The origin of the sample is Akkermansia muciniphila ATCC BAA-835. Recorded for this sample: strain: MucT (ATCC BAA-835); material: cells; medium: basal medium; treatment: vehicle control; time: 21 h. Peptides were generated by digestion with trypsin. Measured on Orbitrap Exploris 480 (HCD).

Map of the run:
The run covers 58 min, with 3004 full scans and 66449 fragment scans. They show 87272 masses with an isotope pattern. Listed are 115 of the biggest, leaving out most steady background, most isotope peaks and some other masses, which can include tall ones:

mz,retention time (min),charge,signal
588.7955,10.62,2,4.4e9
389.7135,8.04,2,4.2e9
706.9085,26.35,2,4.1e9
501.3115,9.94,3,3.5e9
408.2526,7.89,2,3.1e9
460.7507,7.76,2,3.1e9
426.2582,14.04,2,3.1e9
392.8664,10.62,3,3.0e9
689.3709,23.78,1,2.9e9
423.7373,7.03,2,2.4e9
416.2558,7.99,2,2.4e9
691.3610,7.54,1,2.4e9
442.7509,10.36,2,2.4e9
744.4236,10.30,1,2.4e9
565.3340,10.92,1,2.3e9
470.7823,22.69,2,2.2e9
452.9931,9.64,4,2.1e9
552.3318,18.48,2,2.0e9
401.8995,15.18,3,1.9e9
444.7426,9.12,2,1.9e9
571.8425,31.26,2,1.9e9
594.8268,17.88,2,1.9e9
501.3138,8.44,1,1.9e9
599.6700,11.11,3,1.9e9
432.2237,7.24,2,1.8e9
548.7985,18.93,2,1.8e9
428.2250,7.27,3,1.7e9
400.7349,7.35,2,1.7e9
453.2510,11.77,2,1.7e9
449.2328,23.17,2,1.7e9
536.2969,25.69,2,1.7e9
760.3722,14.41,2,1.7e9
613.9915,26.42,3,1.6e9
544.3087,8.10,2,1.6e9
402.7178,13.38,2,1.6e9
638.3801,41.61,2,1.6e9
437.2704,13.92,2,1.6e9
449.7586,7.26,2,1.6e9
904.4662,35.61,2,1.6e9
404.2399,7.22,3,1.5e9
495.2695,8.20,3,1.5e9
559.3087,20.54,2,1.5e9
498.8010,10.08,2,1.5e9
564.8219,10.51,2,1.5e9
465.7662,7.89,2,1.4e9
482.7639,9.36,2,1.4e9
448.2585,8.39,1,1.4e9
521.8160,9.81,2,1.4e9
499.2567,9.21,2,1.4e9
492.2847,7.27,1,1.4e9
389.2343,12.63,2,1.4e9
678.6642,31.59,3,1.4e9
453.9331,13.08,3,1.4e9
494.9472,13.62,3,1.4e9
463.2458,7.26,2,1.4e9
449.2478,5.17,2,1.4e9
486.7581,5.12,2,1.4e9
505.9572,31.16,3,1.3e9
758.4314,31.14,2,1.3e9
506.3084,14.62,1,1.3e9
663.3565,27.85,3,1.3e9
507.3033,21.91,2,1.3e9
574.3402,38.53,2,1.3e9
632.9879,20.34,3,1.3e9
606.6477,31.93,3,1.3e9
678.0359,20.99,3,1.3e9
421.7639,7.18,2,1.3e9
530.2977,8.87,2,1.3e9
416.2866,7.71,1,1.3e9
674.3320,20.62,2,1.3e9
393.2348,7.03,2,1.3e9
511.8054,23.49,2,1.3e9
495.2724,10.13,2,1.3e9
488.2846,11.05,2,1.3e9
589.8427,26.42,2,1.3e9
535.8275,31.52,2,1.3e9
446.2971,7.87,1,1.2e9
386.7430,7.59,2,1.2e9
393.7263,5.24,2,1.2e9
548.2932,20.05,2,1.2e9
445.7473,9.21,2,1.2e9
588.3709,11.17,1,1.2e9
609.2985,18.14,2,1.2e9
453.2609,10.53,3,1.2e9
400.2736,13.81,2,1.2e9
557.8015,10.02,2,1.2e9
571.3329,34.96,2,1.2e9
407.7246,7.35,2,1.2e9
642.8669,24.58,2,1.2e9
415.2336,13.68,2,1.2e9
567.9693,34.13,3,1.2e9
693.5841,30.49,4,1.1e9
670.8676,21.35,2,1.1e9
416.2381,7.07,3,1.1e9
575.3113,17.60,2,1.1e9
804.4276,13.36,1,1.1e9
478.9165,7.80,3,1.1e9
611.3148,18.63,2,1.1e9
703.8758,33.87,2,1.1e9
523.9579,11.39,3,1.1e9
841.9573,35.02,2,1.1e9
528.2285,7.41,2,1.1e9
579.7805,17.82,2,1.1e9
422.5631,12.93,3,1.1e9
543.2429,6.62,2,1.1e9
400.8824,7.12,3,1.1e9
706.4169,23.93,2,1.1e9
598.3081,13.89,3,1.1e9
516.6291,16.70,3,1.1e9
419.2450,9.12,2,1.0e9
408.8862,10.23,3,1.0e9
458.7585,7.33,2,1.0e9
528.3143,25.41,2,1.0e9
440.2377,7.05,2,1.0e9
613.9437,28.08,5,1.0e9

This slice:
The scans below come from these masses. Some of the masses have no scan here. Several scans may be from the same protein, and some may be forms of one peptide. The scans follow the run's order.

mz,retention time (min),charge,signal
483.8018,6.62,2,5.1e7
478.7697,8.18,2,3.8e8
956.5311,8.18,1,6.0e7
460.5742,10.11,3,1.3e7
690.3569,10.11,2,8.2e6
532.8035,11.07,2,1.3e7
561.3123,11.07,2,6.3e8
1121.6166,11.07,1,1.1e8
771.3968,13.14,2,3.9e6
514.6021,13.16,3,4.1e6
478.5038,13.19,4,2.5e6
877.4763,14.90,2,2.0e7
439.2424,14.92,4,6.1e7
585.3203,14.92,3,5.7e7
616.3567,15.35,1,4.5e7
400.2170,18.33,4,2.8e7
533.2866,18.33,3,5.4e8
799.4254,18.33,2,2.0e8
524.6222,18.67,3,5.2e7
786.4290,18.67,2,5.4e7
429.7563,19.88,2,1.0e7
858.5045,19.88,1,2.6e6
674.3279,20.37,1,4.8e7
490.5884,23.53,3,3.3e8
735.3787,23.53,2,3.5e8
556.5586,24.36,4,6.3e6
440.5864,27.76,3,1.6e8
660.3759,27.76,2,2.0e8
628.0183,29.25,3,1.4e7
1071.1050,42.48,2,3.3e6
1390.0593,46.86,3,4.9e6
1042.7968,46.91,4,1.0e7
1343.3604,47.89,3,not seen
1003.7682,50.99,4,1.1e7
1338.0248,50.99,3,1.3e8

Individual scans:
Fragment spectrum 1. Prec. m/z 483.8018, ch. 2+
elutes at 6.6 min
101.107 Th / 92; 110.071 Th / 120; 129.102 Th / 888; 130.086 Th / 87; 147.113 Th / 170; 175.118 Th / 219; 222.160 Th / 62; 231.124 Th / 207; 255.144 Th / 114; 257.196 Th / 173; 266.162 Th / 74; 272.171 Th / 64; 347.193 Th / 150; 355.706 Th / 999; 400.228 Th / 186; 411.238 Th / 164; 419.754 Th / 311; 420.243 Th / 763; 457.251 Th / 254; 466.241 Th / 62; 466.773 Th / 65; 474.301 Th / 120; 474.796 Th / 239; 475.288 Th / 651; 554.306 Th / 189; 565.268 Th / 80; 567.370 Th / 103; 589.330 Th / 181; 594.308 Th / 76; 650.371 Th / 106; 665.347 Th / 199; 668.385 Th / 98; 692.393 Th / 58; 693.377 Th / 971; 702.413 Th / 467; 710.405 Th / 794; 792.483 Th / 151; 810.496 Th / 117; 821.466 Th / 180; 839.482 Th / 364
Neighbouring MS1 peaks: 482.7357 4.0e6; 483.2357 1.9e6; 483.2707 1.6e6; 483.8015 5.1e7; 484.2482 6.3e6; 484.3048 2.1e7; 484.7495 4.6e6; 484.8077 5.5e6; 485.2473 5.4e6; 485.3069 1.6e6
Suggested sequence: KKPGRPGAR
How sure: 99%
Other contenders: none in contention
Source protein: Small ribosomal subunit protein uS9 (rpsI, B2URH5)
Interpreted peaks:
- 101.107: a1
- 175.118: y1
- 257.196: b2
- 347.193: y7-17^2+
- 355.706: y7^2+
- 400.228: y4
- 411.238: y8-17^2+
- 419.754: y8^2+
- 474.796: precursor-18^2+
- 475.288: precursor-17^2+
- 567.370: b5
- 693.377: y7-17
- 710.405: y7
- 792.483: b8
- 821.466: y8-17

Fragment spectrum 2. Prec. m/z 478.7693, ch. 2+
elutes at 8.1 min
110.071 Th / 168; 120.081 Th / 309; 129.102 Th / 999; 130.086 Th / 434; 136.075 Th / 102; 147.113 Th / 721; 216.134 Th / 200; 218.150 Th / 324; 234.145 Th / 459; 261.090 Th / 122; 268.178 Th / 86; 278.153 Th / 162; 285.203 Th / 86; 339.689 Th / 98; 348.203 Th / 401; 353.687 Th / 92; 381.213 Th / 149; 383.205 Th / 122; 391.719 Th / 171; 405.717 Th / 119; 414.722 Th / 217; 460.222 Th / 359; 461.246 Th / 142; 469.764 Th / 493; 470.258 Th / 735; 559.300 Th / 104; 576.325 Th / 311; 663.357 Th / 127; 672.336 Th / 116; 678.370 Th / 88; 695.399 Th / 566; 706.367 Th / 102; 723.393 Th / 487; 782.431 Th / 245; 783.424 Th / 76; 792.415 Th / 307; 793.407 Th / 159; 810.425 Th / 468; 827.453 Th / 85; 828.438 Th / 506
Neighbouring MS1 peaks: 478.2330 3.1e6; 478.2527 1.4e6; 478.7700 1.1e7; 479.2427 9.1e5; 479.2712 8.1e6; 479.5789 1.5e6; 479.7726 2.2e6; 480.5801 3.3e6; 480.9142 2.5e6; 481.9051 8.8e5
Suggested sequence: KRYQFSK
How sure: 99%
Other contenders: none in contention
Source protein: Small ribosomal subunit protein uS9 (rpsI, B2URH5)
Interpreted peaks:
- 120.081: Imm-F
- 129.102: y1-18
- 130.086: y1-17
- 136.075: Imm-Y
- 147.113: y1
- 216.134: y2-18
- 234.145: y2
- 268.178: b2-17
- 285.203: b2
- 353.687: b5-17^2+
- 381.213: y3
- 405.717: b6^2+
- 414.722: y6^2+
- 469.764: precursor-18^2+
- 470.258: precursor-17^2+
- 559.300: b4-17
- 576.325: b4
- 672.336: y5
- 695.399: a5
- 706.367: b5-17
- 723.393: b5
- 782.431: a6
- 792.415: b6-18
- 810.425: b6
- 828.438: y6

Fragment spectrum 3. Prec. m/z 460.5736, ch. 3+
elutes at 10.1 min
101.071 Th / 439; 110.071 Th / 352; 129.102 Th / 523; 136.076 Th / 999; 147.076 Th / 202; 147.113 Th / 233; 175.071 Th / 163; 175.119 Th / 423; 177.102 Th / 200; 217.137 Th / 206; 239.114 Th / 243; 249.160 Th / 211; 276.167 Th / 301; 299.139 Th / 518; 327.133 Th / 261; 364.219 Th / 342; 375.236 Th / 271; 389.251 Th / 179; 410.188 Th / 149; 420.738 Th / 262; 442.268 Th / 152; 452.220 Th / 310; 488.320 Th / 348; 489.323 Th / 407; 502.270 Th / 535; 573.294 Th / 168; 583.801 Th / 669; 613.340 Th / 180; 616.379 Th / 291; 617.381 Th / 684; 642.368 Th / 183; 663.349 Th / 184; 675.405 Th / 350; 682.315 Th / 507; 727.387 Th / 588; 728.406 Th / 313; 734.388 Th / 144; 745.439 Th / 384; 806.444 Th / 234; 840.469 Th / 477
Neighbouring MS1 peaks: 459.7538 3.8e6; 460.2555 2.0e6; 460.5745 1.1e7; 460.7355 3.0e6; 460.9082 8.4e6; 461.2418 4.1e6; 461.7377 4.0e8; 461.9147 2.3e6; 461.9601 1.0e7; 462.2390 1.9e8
Suggested sequence: GGVYYINSHNKK
How sure: 99%
Other contenders: none in contention
Source protein: PBCV-specific basic adaptor domain-containing protein (CXT95_01205, A0A2N8I2G3)
Interpreted peaks:
- 110.071: Imm-H
- 129.102: y1-18
- 136.076: Imm-Y
- 147.113: y1
- 389.251: y3
- 420.738: y7^2+
- 502.270: y8^2+
- 583.801: y9^2+
- 613.340: y5
- 727.387: y6
- 840.469: y7

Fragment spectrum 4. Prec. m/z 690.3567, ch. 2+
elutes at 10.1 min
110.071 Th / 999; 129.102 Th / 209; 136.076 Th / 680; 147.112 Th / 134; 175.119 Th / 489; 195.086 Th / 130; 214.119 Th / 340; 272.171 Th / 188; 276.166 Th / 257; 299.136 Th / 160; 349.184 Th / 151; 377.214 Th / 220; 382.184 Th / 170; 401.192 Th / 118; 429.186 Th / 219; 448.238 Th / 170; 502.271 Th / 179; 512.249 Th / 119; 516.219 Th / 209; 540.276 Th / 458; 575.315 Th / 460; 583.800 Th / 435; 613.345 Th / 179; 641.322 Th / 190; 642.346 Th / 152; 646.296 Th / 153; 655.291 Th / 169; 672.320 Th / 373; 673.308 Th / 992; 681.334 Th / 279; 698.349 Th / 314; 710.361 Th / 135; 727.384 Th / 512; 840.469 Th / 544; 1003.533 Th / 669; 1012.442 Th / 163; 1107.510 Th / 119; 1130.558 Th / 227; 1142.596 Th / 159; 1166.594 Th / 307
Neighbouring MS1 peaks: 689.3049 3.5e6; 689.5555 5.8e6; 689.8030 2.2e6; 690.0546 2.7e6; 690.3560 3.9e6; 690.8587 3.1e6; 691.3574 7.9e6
The same neutral mass as scan 3, at another charge and at about the same time. The peaks in common include that scan's y1, y5, y6, y7, y8^2+ and y9^2+.
Suggested sequence: GGVYYINSHNKK
How sure: 99%
Other contenders: none in contention
Source protein: PBCV-specific basic adaptor domain-containing protein (CXT95_01205, A0A2N8I2G3)
Interpreted peaks:
- 110.071: Imm-H
- 129.102: y1-18
- 136.076: Imm-Y
- 147.112: y1
- 214.119: b3
- 502.271: y8^2+
- 583.800: y9^2+
- 613.345: y5
- 710.361: y6-17
- 727.384: y6
- 840.469: y7
- 1003.533: y8
- 1166.594: y9

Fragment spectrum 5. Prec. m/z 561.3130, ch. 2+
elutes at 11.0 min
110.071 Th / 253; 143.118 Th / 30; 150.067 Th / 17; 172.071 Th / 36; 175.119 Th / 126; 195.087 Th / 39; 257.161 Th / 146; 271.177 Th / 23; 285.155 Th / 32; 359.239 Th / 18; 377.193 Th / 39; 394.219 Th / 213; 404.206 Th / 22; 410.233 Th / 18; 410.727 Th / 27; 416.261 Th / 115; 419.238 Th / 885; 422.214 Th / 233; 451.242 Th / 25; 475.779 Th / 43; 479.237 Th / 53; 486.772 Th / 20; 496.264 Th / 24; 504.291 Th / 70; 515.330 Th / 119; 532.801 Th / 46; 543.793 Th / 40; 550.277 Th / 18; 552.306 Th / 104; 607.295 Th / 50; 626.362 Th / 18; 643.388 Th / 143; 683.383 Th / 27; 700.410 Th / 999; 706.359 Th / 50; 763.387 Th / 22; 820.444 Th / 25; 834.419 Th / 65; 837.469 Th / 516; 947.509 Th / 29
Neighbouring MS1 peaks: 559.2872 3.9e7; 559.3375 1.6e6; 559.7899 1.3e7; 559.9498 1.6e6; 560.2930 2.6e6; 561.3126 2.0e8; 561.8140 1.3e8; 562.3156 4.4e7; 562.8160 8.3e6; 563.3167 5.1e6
Suggested sequence: GGGIHGQVGAIR
How sure: 99%
Other contenders: none in contention
Source protein: Small ribosomal subunit protein uS9 (rpsI, B2URH5)
Interpreted peaks:
- 110.071: Imm-H
- 172.071: b3
- 175.119: y1
- 195.087: int. HG
- 257.161: a4
- 271.177: y2-17
- 285.155: b4
- 359.239: y3
- 394.219: a5
- 404.206: b5-18
- 410.727: y8-17^2+
- 416.261: y4
- 419.238: y8^2+
- 422.214: b5
- 451.242: a6
- 475.779: y9^2+
- 479.237: b6
- 504.291: y10^2+
- 515.330: y5
- 532.801: y11^2+
- 552.306: precursor-18^2+
- 607.295: b7
- 626.362: y6-17
- 643.388: y6
- 683.383: y7-17
- 700.410: y7
- 706.359: b8
- 763.387: b9
- 820.444: y8-17
- 834.419: b10
- 837.469: y8
- 947.509: b11

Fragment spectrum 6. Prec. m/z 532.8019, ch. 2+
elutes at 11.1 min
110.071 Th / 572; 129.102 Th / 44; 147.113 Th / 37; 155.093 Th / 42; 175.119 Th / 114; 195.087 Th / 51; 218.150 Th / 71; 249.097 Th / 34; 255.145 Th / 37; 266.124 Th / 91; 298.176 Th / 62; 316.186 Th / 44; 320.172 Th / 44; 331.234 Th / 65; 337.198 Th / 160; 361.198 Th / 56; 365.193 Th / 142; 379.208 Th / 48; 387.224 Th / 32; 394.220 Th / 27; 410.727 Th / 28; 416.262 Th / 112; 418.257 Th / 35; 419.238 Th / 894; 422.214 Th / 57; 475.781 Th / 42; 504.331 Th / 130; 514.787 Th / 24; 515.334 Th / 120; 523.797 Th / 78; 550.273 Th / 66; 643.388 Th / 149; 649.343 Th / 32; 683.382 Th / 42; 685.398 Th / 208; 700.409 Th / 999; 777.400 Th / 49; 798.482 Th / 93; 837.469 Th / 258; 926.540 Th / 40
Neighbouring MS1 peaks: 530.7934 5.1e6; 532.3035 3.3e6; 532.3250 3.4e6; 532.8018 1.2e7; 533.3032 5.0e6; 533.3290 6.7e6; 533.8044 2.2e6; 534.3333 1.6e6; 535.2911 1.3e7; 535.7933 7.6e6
Relative to scan 5, the neutral mass is about 57.02 Da lighter. The peaks in common include scan 5's y1, y4, y5, y6, y7, y8, y8^2+ and y9^2+. Moved by the same mass: that scan's b5 to 365.193 (b4 here), b6 to 422.214 (b5 here), b7 to 550.273 (b6 here), b8 to 649.343 (b7 here), b10 to 777.400 (b9 here).
Suggested sequence: GGIHGQVGAIR
How sure: 99%
Other contenders: none in contention
Source protein: Small ribosomal subunit protein uS9 (rpsI, B2URH5)
Interpreted peaks:
- 110.071: Imm-H
- 175.119: y1
- 195.087: int. HG
- 337.198: a4
- 365.193: b4
- 394.220: a5
- 410.727: y8-17^2+
- 416.262: y4
- 419.238: y8^2+
- 422.214: b5
- 475.781: y9^2+
- 515.334: y5
- 523.797: precursor-18^2+
- 550.273: b6
- 643.388: y6
- 649.343: b7
- 683.382: y7-17
- 700.409: y7
- 777.400: b9
- 837.469: y8

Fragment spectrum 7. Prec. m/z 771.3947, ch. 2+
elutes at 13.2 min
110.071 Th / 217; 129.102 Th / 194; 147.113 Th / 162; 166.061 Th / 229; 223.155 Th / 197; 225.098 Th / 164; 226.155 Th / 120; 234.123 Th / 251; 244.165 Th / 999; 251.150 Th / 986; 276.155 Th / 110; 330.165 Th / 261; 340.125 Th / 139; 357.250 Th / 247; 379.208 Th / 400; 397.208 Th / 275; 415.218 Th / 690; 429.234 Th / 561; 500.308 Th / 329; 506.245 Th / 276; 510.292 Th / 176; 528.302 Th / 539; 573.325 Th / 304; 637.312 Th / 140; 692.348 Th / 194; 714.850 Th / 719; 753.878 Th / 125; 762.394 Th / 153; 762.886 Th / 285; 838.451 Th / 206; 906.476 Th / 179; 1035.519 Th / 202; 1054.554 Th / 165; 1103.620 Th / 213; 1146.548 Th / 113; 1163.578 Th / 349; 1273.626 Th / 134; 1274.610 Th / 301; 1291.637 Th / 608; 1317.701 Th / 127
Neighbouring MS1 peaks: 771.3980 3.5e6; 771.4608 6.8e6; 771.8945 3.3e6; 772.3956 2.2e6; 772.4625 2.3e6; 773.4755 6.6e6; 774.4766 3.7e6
Suggested sequence: LHQQETLSVTEEK
How sure: 99%
Other contenders: none in contention
Source protein: L-serine dehydratase (Amuc_1268, B2URK8)
Interpreted peaks:
- 110.071: Imm-H
- 129.102: y1-18
- 147.113: y1
- 223.155: a2
- 251.150: b2
- 276.155: y2
- 330.165: int. VTE
- 379.208: b3
- 506.245: y4
- 637.312: y11-18^2+
- 692.348: y6
- 714.850: y12^2+
- 762.394: precursor-18^2+
- 762.886: precursor-17^2+
- 906.476: y8
- 1035.519: y9
- 1146.548: y10-17
- 1163.578: y10
- 1273.626: y11-18
- 1274.610: y11-17
- 1291.637: y11

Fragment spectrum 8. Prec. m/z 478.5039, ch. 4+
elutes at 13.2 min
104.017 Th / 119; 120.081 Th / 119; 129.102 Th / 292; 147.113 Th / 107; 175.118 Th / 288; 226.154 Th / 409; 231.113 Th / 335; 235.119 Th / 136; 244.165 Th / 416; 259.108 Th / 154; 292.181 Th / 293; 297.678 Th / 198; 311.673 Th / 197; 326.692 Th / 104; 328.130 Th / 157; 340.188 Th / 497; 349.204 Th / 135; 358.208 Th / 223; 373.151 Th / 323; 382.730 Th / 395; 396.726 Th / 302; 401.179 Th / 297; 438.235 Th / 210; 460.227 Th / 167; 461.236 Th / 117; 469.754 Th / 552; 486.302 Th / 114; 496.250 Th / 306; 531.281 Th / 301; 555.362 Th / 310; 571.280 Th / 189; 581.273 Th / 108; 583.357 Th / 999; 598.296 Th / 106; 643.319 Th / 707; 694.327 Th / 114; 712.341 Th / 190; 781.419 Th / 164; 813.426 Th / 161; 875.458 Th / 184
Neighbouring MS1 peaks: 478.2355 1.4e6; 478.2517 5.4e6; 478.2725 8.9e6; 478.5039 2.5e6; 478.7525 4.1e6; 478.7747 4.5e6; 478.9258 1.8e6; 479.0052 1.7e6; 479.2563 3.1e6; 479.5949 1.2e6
Suggested sequence: LHQQETLSVTEEKNVR
How sure: 60%
Other contenders: none in contention
Source protein: L-serine dehydratase (Amuc_1268, B2URK8), if the peptide is right
Interpreted peaks:
- 175.118: y1
- 438.235: y7^2+
- 460.227: b8-18^2+
- 531.281: y9^2+
- 875.458: y7

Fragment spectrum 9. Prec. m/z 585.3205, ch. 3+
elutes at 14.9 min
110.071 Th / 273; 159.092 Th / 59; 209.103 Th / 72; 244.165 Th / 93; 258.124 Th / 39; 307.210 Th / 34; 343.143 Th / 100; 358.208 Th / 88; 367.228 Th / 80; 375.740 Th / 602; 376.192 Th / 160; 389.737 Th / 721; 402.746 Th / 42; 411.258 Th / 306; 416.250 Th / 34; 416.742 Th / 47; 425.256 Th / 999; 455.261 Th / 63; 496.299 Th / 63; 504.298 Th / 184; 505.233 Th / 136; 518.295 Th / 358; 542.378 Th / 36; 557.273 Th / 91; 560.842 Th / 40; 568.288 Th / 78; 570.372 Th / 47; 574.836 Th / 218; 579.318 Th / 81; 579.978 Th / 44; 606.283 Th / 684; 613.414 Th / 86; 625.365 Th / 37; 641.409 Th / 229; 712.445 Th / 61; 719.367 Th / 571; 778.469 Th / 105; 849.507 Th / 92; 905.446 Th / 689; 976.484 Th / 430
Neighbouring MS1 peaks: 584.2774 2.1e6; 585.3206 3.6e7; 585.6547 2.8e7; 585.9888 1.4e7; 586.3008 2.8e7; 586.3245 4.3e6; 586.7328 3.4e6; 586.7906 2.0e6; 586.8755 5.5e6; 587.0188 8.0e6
Suggested sequence: RKTAIAHAWLTEGSGR
How sure: 99%
Other contenders: none in contention
Source protein: Small ribosomal subunit protein uS9 (rpsI, B2URH5)
Interpreted peaks:
- 110.071: Imm-H
- 159.092: Imm-W
- 209.103: int. AH
- 258.124: int. AW
- 376.192: y4
- 389.737: b7^2+
- 416.250: b8-18^2+
- 416.742: b8-17^2+
- 425.256: b8^2+
- 505.233: y5
- 518.295: b9^2+
- 542.378: a5
- 557.273: y10^2+
- 570.372: b5
- 574.836: b10^2+
- 579.318: precursor-18^3+
- 606.283: y6
- 613.414: a6
- 625.365: b11^2+
- 641.409: b6
- 719.367: y7
- 778.469: b7
- 849.507: b8
- 905.446: y8
- 976.484: y9

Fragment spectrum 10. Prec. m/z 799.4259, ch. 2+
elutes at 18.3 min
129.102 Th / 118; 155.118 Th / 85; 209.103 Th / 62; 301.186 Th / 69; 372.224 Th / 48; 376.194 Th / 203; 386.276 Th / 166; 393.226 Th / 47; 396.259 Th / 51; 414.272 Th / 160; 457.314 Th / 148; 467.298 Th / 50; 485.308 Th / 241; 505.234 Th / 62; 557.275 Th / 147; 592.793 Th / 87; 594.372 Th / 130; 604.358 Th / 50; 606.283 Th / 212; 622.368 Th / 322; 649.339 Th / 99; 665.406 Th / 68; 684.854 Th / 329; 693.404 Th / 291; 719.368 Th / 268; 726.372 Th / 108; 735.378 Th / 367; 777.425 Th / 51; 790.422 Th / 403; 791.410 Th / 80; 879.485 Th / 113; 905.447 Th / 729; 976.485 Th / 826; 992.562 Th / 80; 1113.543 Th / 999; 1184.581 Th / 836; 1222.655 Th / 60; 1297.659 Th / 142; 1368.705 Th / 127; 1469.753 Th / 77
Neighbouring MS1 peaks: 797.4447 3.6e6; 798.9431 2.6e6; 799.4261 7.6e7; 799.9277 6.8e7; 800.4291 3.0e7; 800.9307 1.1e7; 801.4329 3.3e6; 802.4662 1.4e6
Against scan 9, the neutral mass is about 156.10 Da lighter. The peaks in common include that scan's y4, y5, y6, y7, y8, y9 and y10^2+. Moved by the same mass: scan 9's b5 to 414.272 (b4 here), b6 to 485.308 (b5 here), b7 to 622.368 (b6 here), b8 to 693.404 (b7 here).
Suggested sequence: KTAIAHAWLTEGSGR
How sure: 99%
Other contenders: none in contention
Source protein: Small ribosomal subunit protein uS9 (rpsI, B2URH5)
Interpreted peaks:
- 209.103: int. AH
- 301.186: b3
- 376.194: y4
- 386.276: a4
- 393.226: int. AIAH
- 396.259: b4-18
- 414.272: b4
- 457.314: a5
- 467.298: b5-18
- 485.308: b5
- 505.234: y5
- 557.275: y10^2+
- 592.793: y11^2+
- 594.372: a6
- 604.358: b6-18
- 606.283: y6
- 622.368: b6
- 649.339: y12^2+
- 665.406: a7
- 684.854: y13^2+
- 693.404: b7
- 719.368: y7
- 726.372: y14-18^2+
- 735.378: y14^2+
- 790.422: precursor-18^2+
- 879.485: b8
- 905.447: y8
- 976.485: y9
- 992.562: b9
- 1113.543: y10
- 1184.581: y11
- 1222.655: b11
- 1297.659: y12
- 1368.705: y13
- 1469.753: y14

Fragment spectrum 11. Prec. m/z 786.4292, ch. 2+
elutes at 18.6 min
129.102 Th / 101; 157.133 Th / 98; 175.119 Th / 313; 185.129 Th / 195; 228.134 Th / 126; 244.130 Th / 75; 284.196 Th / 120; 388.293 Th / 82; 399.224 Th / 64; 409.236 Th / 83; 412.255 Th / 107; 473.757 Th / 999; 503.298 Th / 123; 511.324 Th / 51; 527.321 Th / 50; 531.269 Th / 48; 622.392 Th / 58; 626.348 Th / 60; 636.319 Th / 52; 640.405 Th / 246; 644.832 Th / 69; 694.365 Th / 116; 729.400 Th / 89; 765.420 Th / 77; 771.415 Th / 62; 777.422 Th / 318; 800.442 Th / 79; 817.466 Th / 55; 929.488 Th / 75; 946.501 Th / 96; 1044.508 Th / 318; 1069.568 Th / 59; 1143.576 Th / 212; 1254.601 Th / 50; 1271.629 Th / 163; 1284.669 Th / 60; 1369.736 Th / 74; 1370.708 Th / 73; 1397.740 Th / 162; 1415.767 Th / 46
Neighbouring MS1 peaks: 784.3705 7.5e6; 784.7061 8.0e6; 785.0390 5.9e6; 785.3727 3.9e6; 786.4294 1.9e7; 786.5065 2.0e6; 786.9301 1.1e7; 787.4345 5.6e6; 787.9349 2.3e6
Suggested sequence: ALVQVDEASRSQLR
How sure: 99%
Other contenders: none in contention
Source protein: Small ribosomal subunit protein uS9 (rpsI, B2URH5)
Interpreted peaks:
- 157.133: a2
- 175.119: y1
- 185.129: b2
- 228.134: int. VQ
- 284.196: b3
- 409.236: y7^2+
- 412.255: b4
- 473.757: y8^2+
- 503.298: y4
- 511.324: b5
- 531.269: y9^2+
- 626.348: b6
- 636.319: y11-17^2+
- 644.832: y11^2+
- 694.365: y12^2+
- 729.400: y6-17
- 777.422: precursor-18^2+
- 800.442: y7-17
- 817.466: y7
- 929.488: y8-17
- 946.501: y8
- 1044.508: y9-17
- 1069.568: b10
- 1143.576: y10-17
- 1271.629: y11-17
- 1284.669: b12
- 1369.736: y12-18
- 1370.708: y12-17
- 1397.740: b13

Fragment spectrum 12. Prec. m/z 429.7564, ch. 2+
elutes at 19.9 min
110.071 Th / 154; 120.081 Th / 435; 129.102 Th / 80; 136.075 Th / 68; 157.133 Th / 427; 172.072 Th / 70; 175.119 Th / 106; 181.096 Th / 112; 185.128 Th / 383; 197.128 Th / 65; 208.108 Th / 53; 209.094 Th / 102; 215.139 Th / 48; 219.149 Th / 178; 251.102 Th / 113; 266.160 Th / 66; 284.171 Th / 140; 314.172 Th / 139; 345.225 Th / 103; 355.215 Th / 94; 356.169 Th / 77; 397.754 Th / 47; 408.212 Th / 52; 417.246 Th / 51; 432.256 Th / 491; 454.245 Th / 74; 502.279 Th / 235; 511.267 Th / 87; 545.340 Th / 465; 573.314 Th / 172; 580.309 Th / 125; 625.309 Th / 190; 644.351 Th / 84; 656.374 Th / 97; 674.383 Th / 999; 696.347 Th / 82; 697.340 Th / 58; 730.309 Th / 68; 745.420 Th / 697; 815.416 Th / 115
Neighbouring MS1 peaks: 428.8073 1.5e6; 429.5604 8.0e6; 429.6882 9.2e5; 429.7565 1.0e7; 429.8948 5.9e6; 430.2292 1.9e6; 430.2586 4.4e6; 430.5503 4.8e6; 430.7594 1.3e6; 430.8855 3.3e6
Suggested sequence: LAEISGIR
How sure: 95%
Other contenders: none in contention
Source protein: L-serine dehydratase (Amuc_1268, B2URK8)
Interpreted peaks:
- 157.133: a2
- 175.119: y1
- 185.128: b2
- 314.172: b3
- 345.225: y3
- 432.256: y4
- 545.340: y5
- 656.374: y6-18
- 674.383: y6
- 745.420: y7
Looks chimeric with: QPFVGNAAFAHK/3 at m/z 429.56, with y2 284.171, y4 502.279, y5 573.314, y6 644.351, y8 815.416

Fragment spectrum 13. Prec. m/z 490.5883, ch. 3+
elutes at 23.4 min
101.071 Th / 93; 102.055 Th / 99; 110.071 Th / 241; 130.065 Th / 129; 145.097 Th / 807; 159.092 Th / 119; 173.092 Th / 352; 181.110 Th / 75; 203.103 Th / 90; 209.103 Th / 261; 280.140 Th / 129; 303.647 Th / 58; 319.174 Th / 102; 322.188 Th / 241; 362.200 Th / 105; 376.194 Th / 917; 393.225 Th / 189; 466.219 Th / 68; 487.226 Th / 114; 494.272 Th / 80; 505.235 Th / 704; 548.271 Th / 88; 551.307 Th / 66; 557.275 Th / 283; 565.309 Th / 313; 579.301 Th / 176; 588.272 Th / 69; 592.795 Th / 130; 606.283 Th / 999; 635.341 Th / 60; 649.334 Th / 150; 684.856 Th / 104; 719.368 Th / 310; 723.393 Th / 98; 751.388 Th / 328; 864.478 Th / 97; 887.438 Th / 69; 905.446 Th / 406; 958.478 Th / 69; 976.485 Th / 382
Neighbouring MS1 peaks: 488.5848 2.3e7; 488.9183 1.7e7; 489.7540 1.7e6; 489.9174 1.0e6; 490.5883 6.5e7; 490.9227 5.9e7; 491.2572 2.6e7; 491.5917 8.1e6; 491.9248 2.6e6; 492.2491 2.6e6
Against scan 10, this peptide measures about 128.09 Da lighter. Recurring here: that scan's y6, y7, y8, y9, y10^2+, y11^2+, y12^2+ and y13^2+. Moved by the same mass: that scan's b3 to 173.092 (b2 here), b6 to 494.272 (b5 here), b7 to 565.309 (b6 here), b8 to 751.388 (b7 here), b9 to 864.478 (b8 here).
Suggested sequence: TAIAHAWLTEGSGR
How sure: 99%
Other contenders: none in contention
Source protein: Small ribosomal subunit protein uS9 (rpsI, B2URH5)
Interpreted peaks:
- 102.055: Imm-E
- 110.071: Imm-H
- 145.097: a2
- 159.092: Imm-W
- 173.092: b2
- 181.110: int. AH-28
- 209.103: int. AH
- 280.140: int. AHA
- 303.647: y6^2+
- 319.174: y3
- 322.188: int. IAH
- 376.194: y4
- 393.225: int. AIAH
- 466.219: int. AHAW
- 487.226: y5-18
- 494.272: b5
- 505.235: y5
- 548.271: y10-18^2+
- 557.275: y10^2+
- 565.309: b6
- 588.272: y6-18
- 592.795: y11^2+
- 606.283: y6
- 649.334: y12^2+
- 684.856: y13^2+
- 719.368: y7
- 723.393: a7
- 751.388: b7
- 864.478: b8
- 887.438: y8-18
- 905.446: y8
- 958.478: y9-18
- 976.485: y9

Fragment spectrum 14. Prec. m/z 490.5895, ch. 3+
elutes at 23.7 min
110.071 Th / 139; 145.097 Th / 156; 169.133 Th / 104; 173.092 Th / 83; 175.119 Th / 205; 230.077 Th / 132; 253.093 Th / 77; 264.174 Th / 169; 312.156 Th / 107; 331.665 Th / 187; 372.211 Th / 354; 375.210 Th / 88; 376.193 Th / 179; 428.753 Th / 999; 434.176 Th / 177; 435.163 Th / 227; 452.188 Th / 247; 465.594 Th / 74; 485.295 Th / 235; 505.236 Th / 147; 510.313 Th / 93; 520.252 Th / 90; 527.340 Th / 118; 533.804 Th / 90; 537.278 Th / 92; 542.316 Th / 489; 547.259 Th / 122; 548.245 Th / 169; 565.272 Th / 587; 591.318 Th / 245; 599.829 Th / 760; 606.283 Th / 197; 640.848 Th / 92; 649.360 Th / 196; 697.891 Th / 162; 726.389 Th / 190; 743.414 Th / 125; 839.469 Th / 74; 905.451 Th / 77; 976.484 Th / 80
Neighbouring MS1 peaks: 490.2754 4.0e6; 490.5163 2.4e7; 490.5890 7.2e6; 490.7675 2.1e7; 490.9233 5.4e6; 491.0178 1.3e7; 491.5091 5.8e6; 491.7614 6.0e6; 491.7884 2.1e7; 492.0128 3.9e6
The same precursor as scan 13 and at about the same time. Recurring here: scan 13's b2, y4, y5, y6, y8 and y9.
Suggested sequence: TAIAHAWLTEGSGR
How sure: 99%
Other contenders: none in contention
Source protein: Small ribosomal subunit protein uS9 (rpsI, B2URH5)
Interpreted peaks:
- 110.071: Imm-H
- 145.097: a2
- 173.092: b2
- 175.119: y1
- 376.193: y4
- 505.236: y5
- 606.283: y6
- 905.451: y8
- 976.484: y9

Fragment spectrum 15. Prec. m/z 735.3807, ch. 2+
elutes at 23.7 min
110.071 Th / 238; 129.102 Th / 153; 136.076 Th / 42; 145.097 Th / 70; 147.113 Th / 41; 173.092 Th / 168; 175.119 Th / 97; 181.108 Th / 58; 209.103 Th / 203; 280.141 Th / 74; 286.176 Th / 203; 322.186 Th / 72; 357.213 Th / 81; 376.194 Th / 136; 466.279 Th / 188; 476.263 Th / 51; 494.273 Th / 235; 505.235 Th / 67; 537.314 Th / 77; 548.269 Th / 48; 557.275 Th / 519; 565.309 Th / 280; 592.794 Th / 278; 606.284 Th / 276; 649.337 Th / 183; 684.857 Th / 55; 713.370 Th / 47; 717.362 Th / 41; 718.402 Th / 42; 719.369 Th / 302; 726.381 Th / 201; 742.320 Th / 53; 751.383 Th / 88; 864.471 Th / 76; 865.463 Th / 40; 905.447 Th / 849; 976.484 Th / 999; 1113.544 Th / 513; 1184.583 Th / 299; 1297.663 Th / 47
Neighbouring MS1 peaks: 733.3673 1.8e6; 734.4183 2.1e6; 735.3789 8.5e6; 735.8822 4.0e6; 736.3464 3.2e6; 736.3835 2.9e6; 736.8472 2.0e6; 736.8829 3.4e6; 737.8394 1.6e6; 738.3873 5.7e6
The same neutral mass as scan 14, at another charge and at about the same time. Recurring here: that scan's b2, y1, y4, y5, y6, y8 and y9.
Suggested sequence: TAIAHAWLTEGSGR
How sure: 99%
Other contenders: none in contention
Source protein: Small ribosomal subunit protein uS9 (rpsI, B2URH5)
Interpreted peaks:
- 110.071: Imm-H
- 145.097: a2
- 173.092: b2
- 175.119: y1
- 181.108: int. AH-28
- 209.103: int. AH
- 280.141: int. AHA
- 286.176: b3
- 322.186: int. IAH
- 357.213: b4
- 376.194: y4
- 466.279: a5
- 476.263: b5-18
- 494.273: b5
- 505.235: y5
- 537.314: a6
- 548.269: y10-18^2+
- 557.275: y10^2+
- 565.309: b6
- 592.794: y11^2+
- 606.284: y6
- 649.337: y12^2+
- 684.857: y13^2+
- 719.369: y7
- 751.383: b7
- 864.471: b8
- 905.447: y8
- 976.484: y9
- 1113.544: y10
- 1184.583: y11
- 1297.663: y12

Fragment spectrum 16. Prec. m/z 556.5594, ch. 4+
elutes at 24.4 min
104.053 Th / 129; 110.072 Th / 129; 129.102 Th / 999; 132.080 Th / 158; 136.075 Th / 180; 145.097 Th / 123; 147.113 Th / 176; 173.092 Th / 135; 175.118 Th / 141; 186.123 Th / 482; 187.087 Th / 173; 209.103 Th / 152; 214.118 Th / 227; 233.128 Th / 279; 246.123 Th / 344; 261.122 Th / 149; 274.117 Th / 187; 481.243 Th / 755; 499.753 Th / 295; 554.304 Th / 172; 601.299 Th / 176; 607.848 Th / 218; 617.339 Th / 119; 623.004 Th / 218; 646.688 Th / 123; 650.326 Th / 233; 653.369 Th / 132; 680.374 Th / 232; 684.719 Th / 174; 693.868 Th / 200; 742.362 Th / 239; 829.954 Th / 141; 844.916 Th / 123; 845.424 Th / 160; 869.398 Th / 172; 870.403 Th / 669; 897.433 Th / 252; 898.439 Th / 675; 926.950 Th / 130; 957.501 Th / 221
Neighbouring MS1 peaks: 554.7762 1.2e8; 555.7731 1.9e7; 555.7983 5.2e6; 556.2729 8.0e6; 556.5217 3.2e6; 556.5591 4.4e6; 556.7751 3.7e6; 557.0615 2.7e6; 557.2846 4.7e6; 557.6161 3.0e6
Suggested sequence: TAIAHAWLTEGSGRITINRR
How sure: 90%
Other contenders: none in contention
Source protein: Small ribosomal subunit protein uS9 (rpsI, B2URH5)
Interpreted peaks:
- 110.072: Imm-H
- 145.097: a2
- 173.092: b2
- 175.118: y1
- 623.004: y16^3+
- 646.688: y17^3+
- 680.374: y12^2+
- 829.954: y14^2+

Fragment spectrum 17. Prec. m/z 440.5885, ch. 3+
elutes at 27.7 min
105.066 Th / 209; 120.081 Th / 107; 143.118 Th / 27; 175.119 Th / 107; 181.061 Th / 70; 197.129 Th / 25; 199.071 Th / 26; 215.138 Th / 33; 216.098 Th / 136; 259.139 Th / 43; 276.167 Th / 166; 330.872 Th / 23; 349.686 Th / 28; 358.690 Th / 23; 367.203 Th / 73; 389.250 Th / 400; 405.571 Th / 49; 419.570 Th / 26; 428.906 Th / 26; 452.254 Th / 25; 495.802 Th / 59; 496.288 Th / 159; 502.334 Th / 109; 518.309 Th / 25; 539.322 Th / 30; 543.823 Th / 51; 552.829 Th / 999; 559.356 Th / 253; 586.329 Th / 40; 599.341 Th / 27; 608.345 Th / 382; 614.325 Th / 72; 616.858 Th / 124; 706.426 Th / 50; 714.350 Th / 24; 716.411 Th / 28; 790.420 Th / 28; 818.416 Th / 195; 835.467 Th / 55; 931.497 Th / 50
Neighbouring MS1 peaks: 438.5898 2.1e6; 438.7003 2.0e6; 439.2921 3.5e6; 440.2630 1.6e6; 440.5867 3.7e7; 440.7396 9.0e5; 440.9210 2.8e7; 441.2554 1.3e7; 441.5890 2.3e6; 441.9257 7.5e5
Suggested sequence: SQLREFGLLTR
How sure: 99%
Other contenders: none in contention
Source protein: Small ribosomal subunit protein uS9 (rpsI, B2URH5)
Interpreted peaks:
- 120.081: Imm-F
- 175.119: y1
- 197.129: int. LT-18
- 199.071: b2-17
- 215.138: int. LT
- 216.098: b2
- 259.139: y2-17
- 276.167: y2
- 389.250: y3
- 496.288: y8^2+
- 502.334: y4
- 543.823: y9-18^2+
- 552.829: y9^2+
- 559.356: y5
- 586.329: a5
- 608.345: y10-17^2+
- 614.325: b5
- 616.858: y10^2+
- 706.426: y6
- 790.420: a7
- 818.416: b7
- 835.467: y7
- 931.497: b8

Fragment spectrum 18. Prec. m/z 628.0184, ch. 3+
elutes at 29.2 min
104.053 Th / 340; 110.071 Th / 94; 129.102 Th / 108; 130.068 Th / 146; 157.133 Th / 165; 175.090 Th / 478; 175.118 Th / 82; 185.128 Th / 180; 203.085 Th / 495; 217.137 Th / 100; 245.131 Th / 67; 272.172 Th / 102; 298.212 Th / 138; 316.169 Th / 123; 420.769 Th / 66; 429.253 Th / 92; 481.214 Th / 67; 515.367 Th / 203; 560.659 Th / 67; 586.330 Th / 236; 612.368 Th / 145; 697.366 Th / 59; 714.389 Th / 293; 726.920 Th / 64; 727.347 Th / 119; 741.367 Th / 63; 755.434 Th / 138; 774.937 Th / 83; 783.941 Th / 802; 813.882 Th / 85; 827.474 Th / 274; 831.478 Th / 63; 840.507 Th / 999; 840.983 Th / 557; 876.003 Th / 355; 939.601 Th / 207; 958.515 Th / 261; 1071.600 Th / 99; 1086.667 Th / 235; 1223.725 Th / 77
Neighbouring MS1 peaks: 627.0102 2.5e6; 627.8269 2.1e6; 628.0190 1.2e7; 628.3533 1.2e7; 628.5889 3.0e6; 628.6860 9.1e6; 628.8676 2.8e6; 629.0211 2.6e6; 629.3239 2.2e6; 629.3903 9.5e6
Suggested sequence: MALGGTGAHFVPLDKVIR
How sure: 98%
Other contenders: none in contention
Source protein: L-serine dehydratase (Amuc_1268, B2URK8)
Interpreted peaks:
- 104.053: Imm-M
- 110.071: Imm-H
- 157.133: int. AL-28
- 175.090: a2
- 175.118: y1
- 185.128: int. AL
- 203.085: b2
- 316.169: b3
- 420.769: y7^2+
- 515.367: y4
- 560.659: y16^3+
- 612.368: y10^2+
- 726.920: y13^2+
- 755.434: y14^2+
- 774.937: y15-18^2+
- 783.941: y15^2+
- 831.478: y16-18^2+
- 876.003: y17^2+
- 939.601: y8
- 1086.667: y9
- 1223.725: y10

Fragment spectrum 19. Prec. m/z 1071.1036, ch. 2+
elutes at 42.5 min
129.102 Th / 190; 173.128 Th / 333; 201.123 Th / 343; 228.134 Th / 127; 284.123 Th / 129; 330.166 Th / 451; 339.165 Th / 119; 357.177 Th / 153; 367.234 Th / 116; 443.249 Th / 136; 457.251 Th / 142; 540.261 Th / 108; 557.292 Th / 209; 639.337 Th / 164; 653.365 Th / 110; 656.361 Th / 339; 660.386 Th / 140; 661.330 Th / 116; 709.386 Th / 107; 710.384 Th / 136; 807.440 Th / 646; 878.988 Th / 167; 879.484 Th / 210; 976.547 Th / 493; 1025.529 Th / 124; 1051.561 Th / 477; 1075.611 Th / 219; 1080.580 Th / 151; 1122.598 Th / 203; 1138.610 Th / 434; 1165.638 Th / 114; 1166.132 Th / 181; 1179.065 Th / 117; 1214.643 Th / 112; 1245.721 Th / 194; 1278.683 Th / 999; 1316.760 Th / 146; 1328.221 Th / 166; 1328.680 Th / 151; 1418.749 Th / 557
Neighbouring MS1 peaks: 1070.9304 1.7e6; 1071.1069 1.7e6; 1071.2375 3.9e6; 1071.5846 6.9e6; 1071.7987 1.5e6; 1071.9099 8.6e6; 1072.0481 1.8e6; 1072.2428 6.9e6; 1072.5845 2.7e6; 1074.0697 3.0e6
Suggested sequence: IVTAPTNGAAGIVPAVLNYATK
How sure: 90%
Other contenders: none in contention
Source protein: L-serine dehydratase (Amuc_1268, B2URK8)
Interpreted peaks:
- 129.102: y1-18
- 367.234: b4-18
- 709.386: y6
- 807.440: b9-18
- 878.988: y18^2+
- 879.484: y8
- 976.547: y9
- 1075.611: y10
- 1165.638: b13
- 1245.721: y12
- 1316.760: y13

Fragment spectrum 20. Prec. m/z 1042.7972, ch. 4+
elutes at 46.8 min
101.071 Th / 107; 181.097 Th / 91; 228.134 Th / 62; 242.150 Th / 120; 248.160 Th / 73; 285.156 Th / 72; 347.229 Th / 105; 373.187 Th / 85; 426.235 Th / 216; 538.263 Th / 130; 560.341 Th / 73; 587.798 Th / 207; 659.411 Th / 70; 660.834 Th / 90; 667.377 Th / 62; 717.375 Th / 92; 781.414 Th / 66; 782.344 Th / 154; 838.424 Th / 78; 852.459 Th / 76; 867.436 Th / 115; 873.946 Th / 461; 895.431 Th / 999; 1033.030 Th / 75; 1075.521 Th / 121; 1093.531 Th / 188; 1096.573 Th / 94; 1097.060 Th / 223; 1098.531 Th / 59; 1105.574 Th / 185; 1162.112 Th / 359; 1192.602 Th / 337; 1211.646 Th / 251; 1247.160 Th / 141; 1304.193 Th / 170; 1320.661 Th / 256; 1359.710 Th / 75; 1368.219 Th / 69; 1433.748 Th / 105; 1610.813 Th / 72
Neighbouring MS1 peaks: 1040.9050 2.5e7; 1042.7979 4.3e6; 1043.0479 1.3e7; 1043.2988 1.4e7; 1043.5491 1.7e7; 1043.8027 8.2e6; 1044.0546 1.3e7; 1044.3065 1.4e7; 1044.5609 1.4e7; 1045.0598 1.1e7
Suggested sequence: RGFEEYLPTVQLQNAVLQPFQVTNTMNKFDVNVVTK
How sure: 90%
Other contenders: none in contention
Source protein: Small ribosomal subunit protein uS9 (rpsI, B2URH5)
Interpreted peaks:
- 101.071: Imm-Q
- 228.134: int. VQ
- 242.150: int. QL
- 248.160: y2
- 285.156: int. NAV
- 347.229: y3
- 373.187: int. QPF
- 426.235: int. PTVQ
- 538.263: b9-18^2+
- 560.341: y5
- 587.798: b10-18^2+
- 659.411: y6
- 660.834: b11^2+
- 667.377: int. PTVQLQ
- 717.375: b12^2+
- 781.414: b13^2+
- 782.344: b6
- 838.424: b14^2+
- 867.436: a7
- 873.946: b15^2+
- 895.431: b7
- 1033.030: y18-17^2+
- 1075.521: b9-18
- 1093.531: b9
- 1096.573: y19-18^2+
- 1097.060: y19-17^2+
- 1105.574: y19^2+
- 1162.112: y20^2+
- 1192.602: b10
- 1211.646: y21^2+
- 1247.160: y22^2+
- 1304.193: y23^2+
- 1320.661: b11
- 1359.710: y24-17^2+
- 1368.219: y24^2+
- 1433.748: b12
- 1610.813: y14

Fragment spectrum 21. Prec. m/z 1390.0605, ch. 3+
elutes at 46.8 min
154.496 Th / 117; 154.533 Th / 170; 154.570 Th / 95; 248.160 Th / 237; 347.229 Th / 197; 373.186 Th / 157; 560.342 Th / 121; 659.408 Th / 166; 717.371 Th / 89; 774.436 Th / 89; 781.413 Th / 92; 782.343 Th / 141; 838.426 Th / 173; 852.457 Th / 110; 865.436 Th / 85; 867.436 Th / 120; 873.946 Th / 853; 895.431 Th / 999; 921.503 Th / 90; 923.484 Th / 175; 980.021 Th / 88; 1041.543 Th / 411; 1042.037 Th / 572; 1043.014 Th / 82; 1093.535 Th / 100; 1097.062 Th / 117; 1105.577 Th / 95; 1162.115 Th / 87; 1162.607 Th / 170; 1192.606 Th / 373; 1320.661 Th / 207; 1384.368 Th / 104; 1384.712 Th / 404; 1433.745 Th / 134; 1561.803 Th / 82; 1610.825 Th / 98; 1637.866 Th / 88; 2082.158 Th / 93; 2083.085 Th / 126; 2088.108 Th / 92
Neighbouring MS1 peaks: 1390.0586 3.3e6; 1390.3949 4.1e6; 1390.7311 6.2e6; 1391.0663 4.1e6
Same neutral mass as scan 20, at another charge and at about the same time. Shared peaks include scan 20's b15^2+, y2, y3, y5, y6, y14, y19^2+ and y20^2+.
Suggested sequence: RGFEEYLPTVQLQNAVLQPFQVTNTMNKFDVNVVTK
How sure: 99%
Other contenders: none in contention
Source protein: Small ribosomal subunit protein uS9 (rpsI, B2URH5)
Interpreted peaks:
- 248.160: y2
- 347.229: y3
- 373.186: int. QPF
- 560.342: y5
- 659.408: y6
- 717.371: b12^2+
- 774.436: y7
- 781.413: b13^2+
- 782.343: b6
- 838.426: b14^2+
- 865.436: b15-17^2+
- 867.436: a7
- 873.946: b15^2+
- 895.431: b7
- 921.503: y8
- 923.484: b16^2+
- 980.021: b17^2+
- 1041.543: y18^2+
- 1042.037: y18^2+ 13C
- 1093.535: b9
- 1097.062: y19-17^2+
- 1105.577: y19^2+
- 1162.115: y20^2+
- 1162.607: y20^2+ 13C
- 1192.606: b10
- 1320.661: b11
- 1384.368: precursor-17^3+
- 1384.712: precursor-17^3+ 13C
- 1433.745: b12
- 1561.803: b13
- 1610.825: y14

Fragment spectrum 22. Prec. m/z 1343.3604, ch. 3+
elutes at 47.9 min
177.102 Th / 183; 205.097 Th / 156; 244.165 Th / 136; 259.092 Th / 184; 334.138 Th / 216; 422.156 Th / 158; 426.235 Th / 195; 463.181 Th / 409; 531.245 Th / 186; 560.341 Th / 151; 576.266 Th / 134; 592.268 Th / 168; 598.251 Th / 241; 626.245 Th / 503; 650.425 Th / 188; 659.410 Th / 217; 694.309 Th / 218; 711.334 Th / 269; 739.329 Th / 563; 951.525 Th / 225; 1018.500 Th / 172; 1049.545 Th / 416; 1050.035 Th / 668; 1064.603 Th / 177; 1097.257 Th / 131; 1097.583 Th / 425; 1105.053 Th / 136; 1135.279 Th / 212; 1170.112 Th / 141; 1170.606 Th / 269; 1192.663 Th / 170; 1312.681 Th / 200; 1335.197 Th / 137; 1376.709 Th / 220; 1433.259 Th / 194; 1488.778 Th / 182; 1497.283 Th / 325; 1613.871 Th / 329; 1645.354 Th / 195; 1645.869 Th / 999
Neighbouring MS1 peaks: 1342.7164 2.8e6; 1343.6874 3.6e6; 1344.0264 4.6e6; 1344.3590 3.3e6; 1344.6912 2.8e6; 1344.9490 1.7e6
Suggested sequence: GFEEYLPTVQLQNAVLQPFQVTNTM[Oxidation]NKFDVNVVTK
How sure: 90%
Other contenders: none in contention
Source protein: Small ribosomal subunit protein uS9 (rpsI, B2URH5)
Interpreted peaks:
- 177.102: a2
- 205.097: b2
- 334.138: b3
- 422.156: int. EEY
- 426.235: int. PTVQ
- 463.181: b4
- 560.341: y5
- 598.251: a5
- 626.245: b5
- 659.410: y6
- 711.334: a6
- 739.329: b6
- 1018.500: b9-18
- 1049.545: y18^2+
- 1105.053: y19-17^2+
- 1170.112: y20^2+
- 1170.606: y20^2+ 13C
- 1645.354: y29^2+

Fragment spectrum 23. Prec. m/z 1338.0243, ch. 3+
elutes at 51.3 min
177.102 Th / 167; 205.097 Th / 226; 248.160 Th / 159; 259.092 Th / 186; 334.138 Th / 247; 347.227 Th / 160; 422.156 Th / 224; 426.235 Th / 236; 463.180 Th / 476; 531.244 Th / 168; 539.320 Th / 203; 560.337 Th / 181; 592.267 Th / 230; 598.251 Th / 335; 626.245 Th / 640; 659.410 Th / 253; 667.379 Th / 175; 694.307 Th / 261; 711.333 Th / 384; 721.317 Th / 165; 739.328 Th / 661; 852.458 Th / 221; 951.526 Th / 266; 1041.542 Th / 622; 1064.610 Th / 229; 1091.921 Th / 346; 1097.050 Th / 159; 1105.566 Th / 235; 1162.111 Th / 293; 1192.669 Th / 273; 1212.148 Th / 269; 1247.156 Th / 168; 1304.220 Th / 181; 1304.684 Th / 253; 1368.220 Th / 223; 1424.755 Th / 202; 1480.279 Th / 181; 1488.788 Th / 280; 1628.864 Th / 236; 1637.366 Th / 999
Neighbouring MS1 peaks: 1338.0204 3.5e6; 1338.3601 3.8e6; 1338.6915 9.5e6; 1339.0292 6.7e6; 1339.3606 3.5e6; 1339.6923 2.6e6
Compared with scan 22, the neutral mass is about 16.01 Da lighter. The peaks in common include scan 22's b2, b3, b4, b5, b6, y5 and y6. Moved by the same mass, divided by the ion's charge: scan 22's y18^2+ to 1041.542, y20^2+ to 1162.111, y29^2+ to 1637.366.
Suggested sequence: GFEEYLPTVQLQNAVLQPFQVTNTMNKFDVNVVTK
How sure: 90%
Other contenders: none in contention
Source protein: Small ribosomal subunit protein uS9 (rpsI, B2URH5)
Interpreted peaks:
- 177.102: a2
- 205.097: b2
- 248.160: y2
- 259.092: int. EE
- 334.138: b3
- 347.227: y3
- 422.156: int. EEY
- 426.235: int. PTVQ
- 463.180: b4
- 539.320: int. PTVQL
- 560.337: y5
- 598.251: a5
- 626.245: b5
- 659.410: y6
- 667.379: int. PTVQLQ
- 711.333: a6
- 721.317: b6-18
- 739.328: b6
- 1041.542: y18^2+
- 1097.050: y19-17^2+
- 1105.566: y19^2+
- 1162.111: y20^2+
- 1247.156: y22^2+
- 1368.220: y24^2+
- 1424.755: y25^2+
- 1480.279: y26-17^2+
- 1488.788: y26^2+
- 1628.864: y29-17^2+
- 1637.366: y29^2+

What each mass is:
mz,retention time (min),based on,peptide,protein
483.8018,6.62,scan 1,KKPGRPGAR,rpsI
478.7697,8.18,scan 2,KRYQFSK,rpsI
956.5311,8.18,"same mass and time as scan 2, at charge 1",KRYQFSK,rpsI
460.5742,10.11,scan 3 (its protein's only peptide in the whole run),GGVYYINSHNKK,PBCV-specific basic adaptor domain-containing protein (A0A2N8I2G3) (rests on one peptide)
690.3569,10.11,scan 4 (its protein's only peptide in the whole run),GGVYYINSHNKK,PBCV-specific basic adaptor domain-containing protein (A0A2N8I2G3) (rests on one peptide)
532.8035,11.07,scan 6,GGIHGQVGAIR,rpsI
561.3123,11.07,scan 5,GGGIHGQVGAIR,rpsI
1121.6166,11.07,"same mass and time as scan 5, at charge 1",GGGIHGQVGAIR,rpsI
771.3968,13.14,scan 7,LHQQETLSVTEEK,L-serine dehydratase (B2URK8)
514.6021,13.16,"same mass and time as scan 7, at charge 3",LHQQETLSVTEEK,L-serine dehydratase (B2URK8)
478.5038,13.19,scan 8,LHQQETLSVTEEKNVR (uncertain),"L-serine dehydratase (B2URK8), if the peptide is right"
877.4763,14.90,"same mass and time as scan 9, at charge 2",RKTAIAHAWLTEGSGR,rpsI
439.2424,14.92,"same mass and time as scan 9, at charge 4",RKTAIAHAWLTEGSGR,rpsI
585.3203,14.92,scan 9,RKTAIAHAWLTEGSGR,rpsI
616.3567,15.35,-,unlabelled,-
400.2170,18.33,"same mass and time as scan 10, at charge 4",KTAIAHAWLTEGSGR,rpsI
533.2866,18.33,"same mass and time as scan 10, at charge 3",KTAIAHAWLTEGSGR,rpsI
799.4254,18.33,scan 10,KTAIAHAWLTEGSGR,rpsI
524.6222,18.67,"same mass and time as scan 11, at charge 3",ALVQVDEASRSQLR,rpsI
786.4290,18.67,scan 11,ALVQVDEASRSQLR,rpsI
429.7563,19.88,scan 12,LAEISGIR,L-serine dehydratase (B2URK8)
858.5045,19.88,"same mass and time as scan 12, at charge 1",LAEISGIR,L-serine dehydratase (B2URK8)
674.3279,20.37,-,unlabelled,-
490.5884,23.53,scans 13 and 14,TAIAHAWLTEGSGR,rpsI
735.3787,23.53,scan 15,TAIAHAWLTEGSGR,rpsI
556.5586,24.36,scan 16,TAIAHAWLTEGSGRITINRR,rpsI
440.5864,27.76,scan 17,SQLREFGLLTR,rpsI
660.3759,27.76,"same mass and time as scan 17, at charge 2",SQLREFGLLTR,rpsI
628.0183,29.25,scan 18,MALGGTGAHFVPLDKVIR,L-serine dehydratase (B2URK8)
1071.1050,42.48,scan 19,IVTAPTNGAAGIVPAVLNYATK,L-serine dehydratase (B2URK8)
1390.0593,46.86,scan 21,RGFEEYLPTVQLQNAVLQPFQVTNTMNKFDVNVVTK,rpsI
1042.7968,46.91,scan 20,RGFEEYLPTVQLQNAVLQPFQVTNTMNKFDVNVVTK,rpsI
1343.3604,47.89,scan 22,GFEEYLPTVQLQNAVLQPFQVTNTM[Oxidation]NKFDVNVVTK,rpsI
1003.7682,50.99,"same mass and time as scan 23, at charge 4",GFEEYLPTVQLQNAVLQPFQVTNTMNKFDVNVVTK,rpsI
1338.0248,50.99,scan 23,GFEEYLPTVQLQNAVLQPFQVTNTMNKFDVNVVTK,rpsI

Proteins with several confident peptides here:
- Scans 1, 2, 5, 6, 9, 10, 11, 13, 14, 15, 16, 17, 20, 21, 22 and 23: 12 peptides of Small ribosomal subunit protein uS9 (rpsI, B2URH5). These scans cover residues 13-81, 87-107 and 115-130 of its 131 residues.
- Scans 7, 12, 18 and 19: 4 peptides of L-serine dehydratase (Amuc_1268, B2URK8). These scans cover residues 41-48, 92-104, 286-307 and 414-431 of its 459 residues. Scan 8 may belong here too.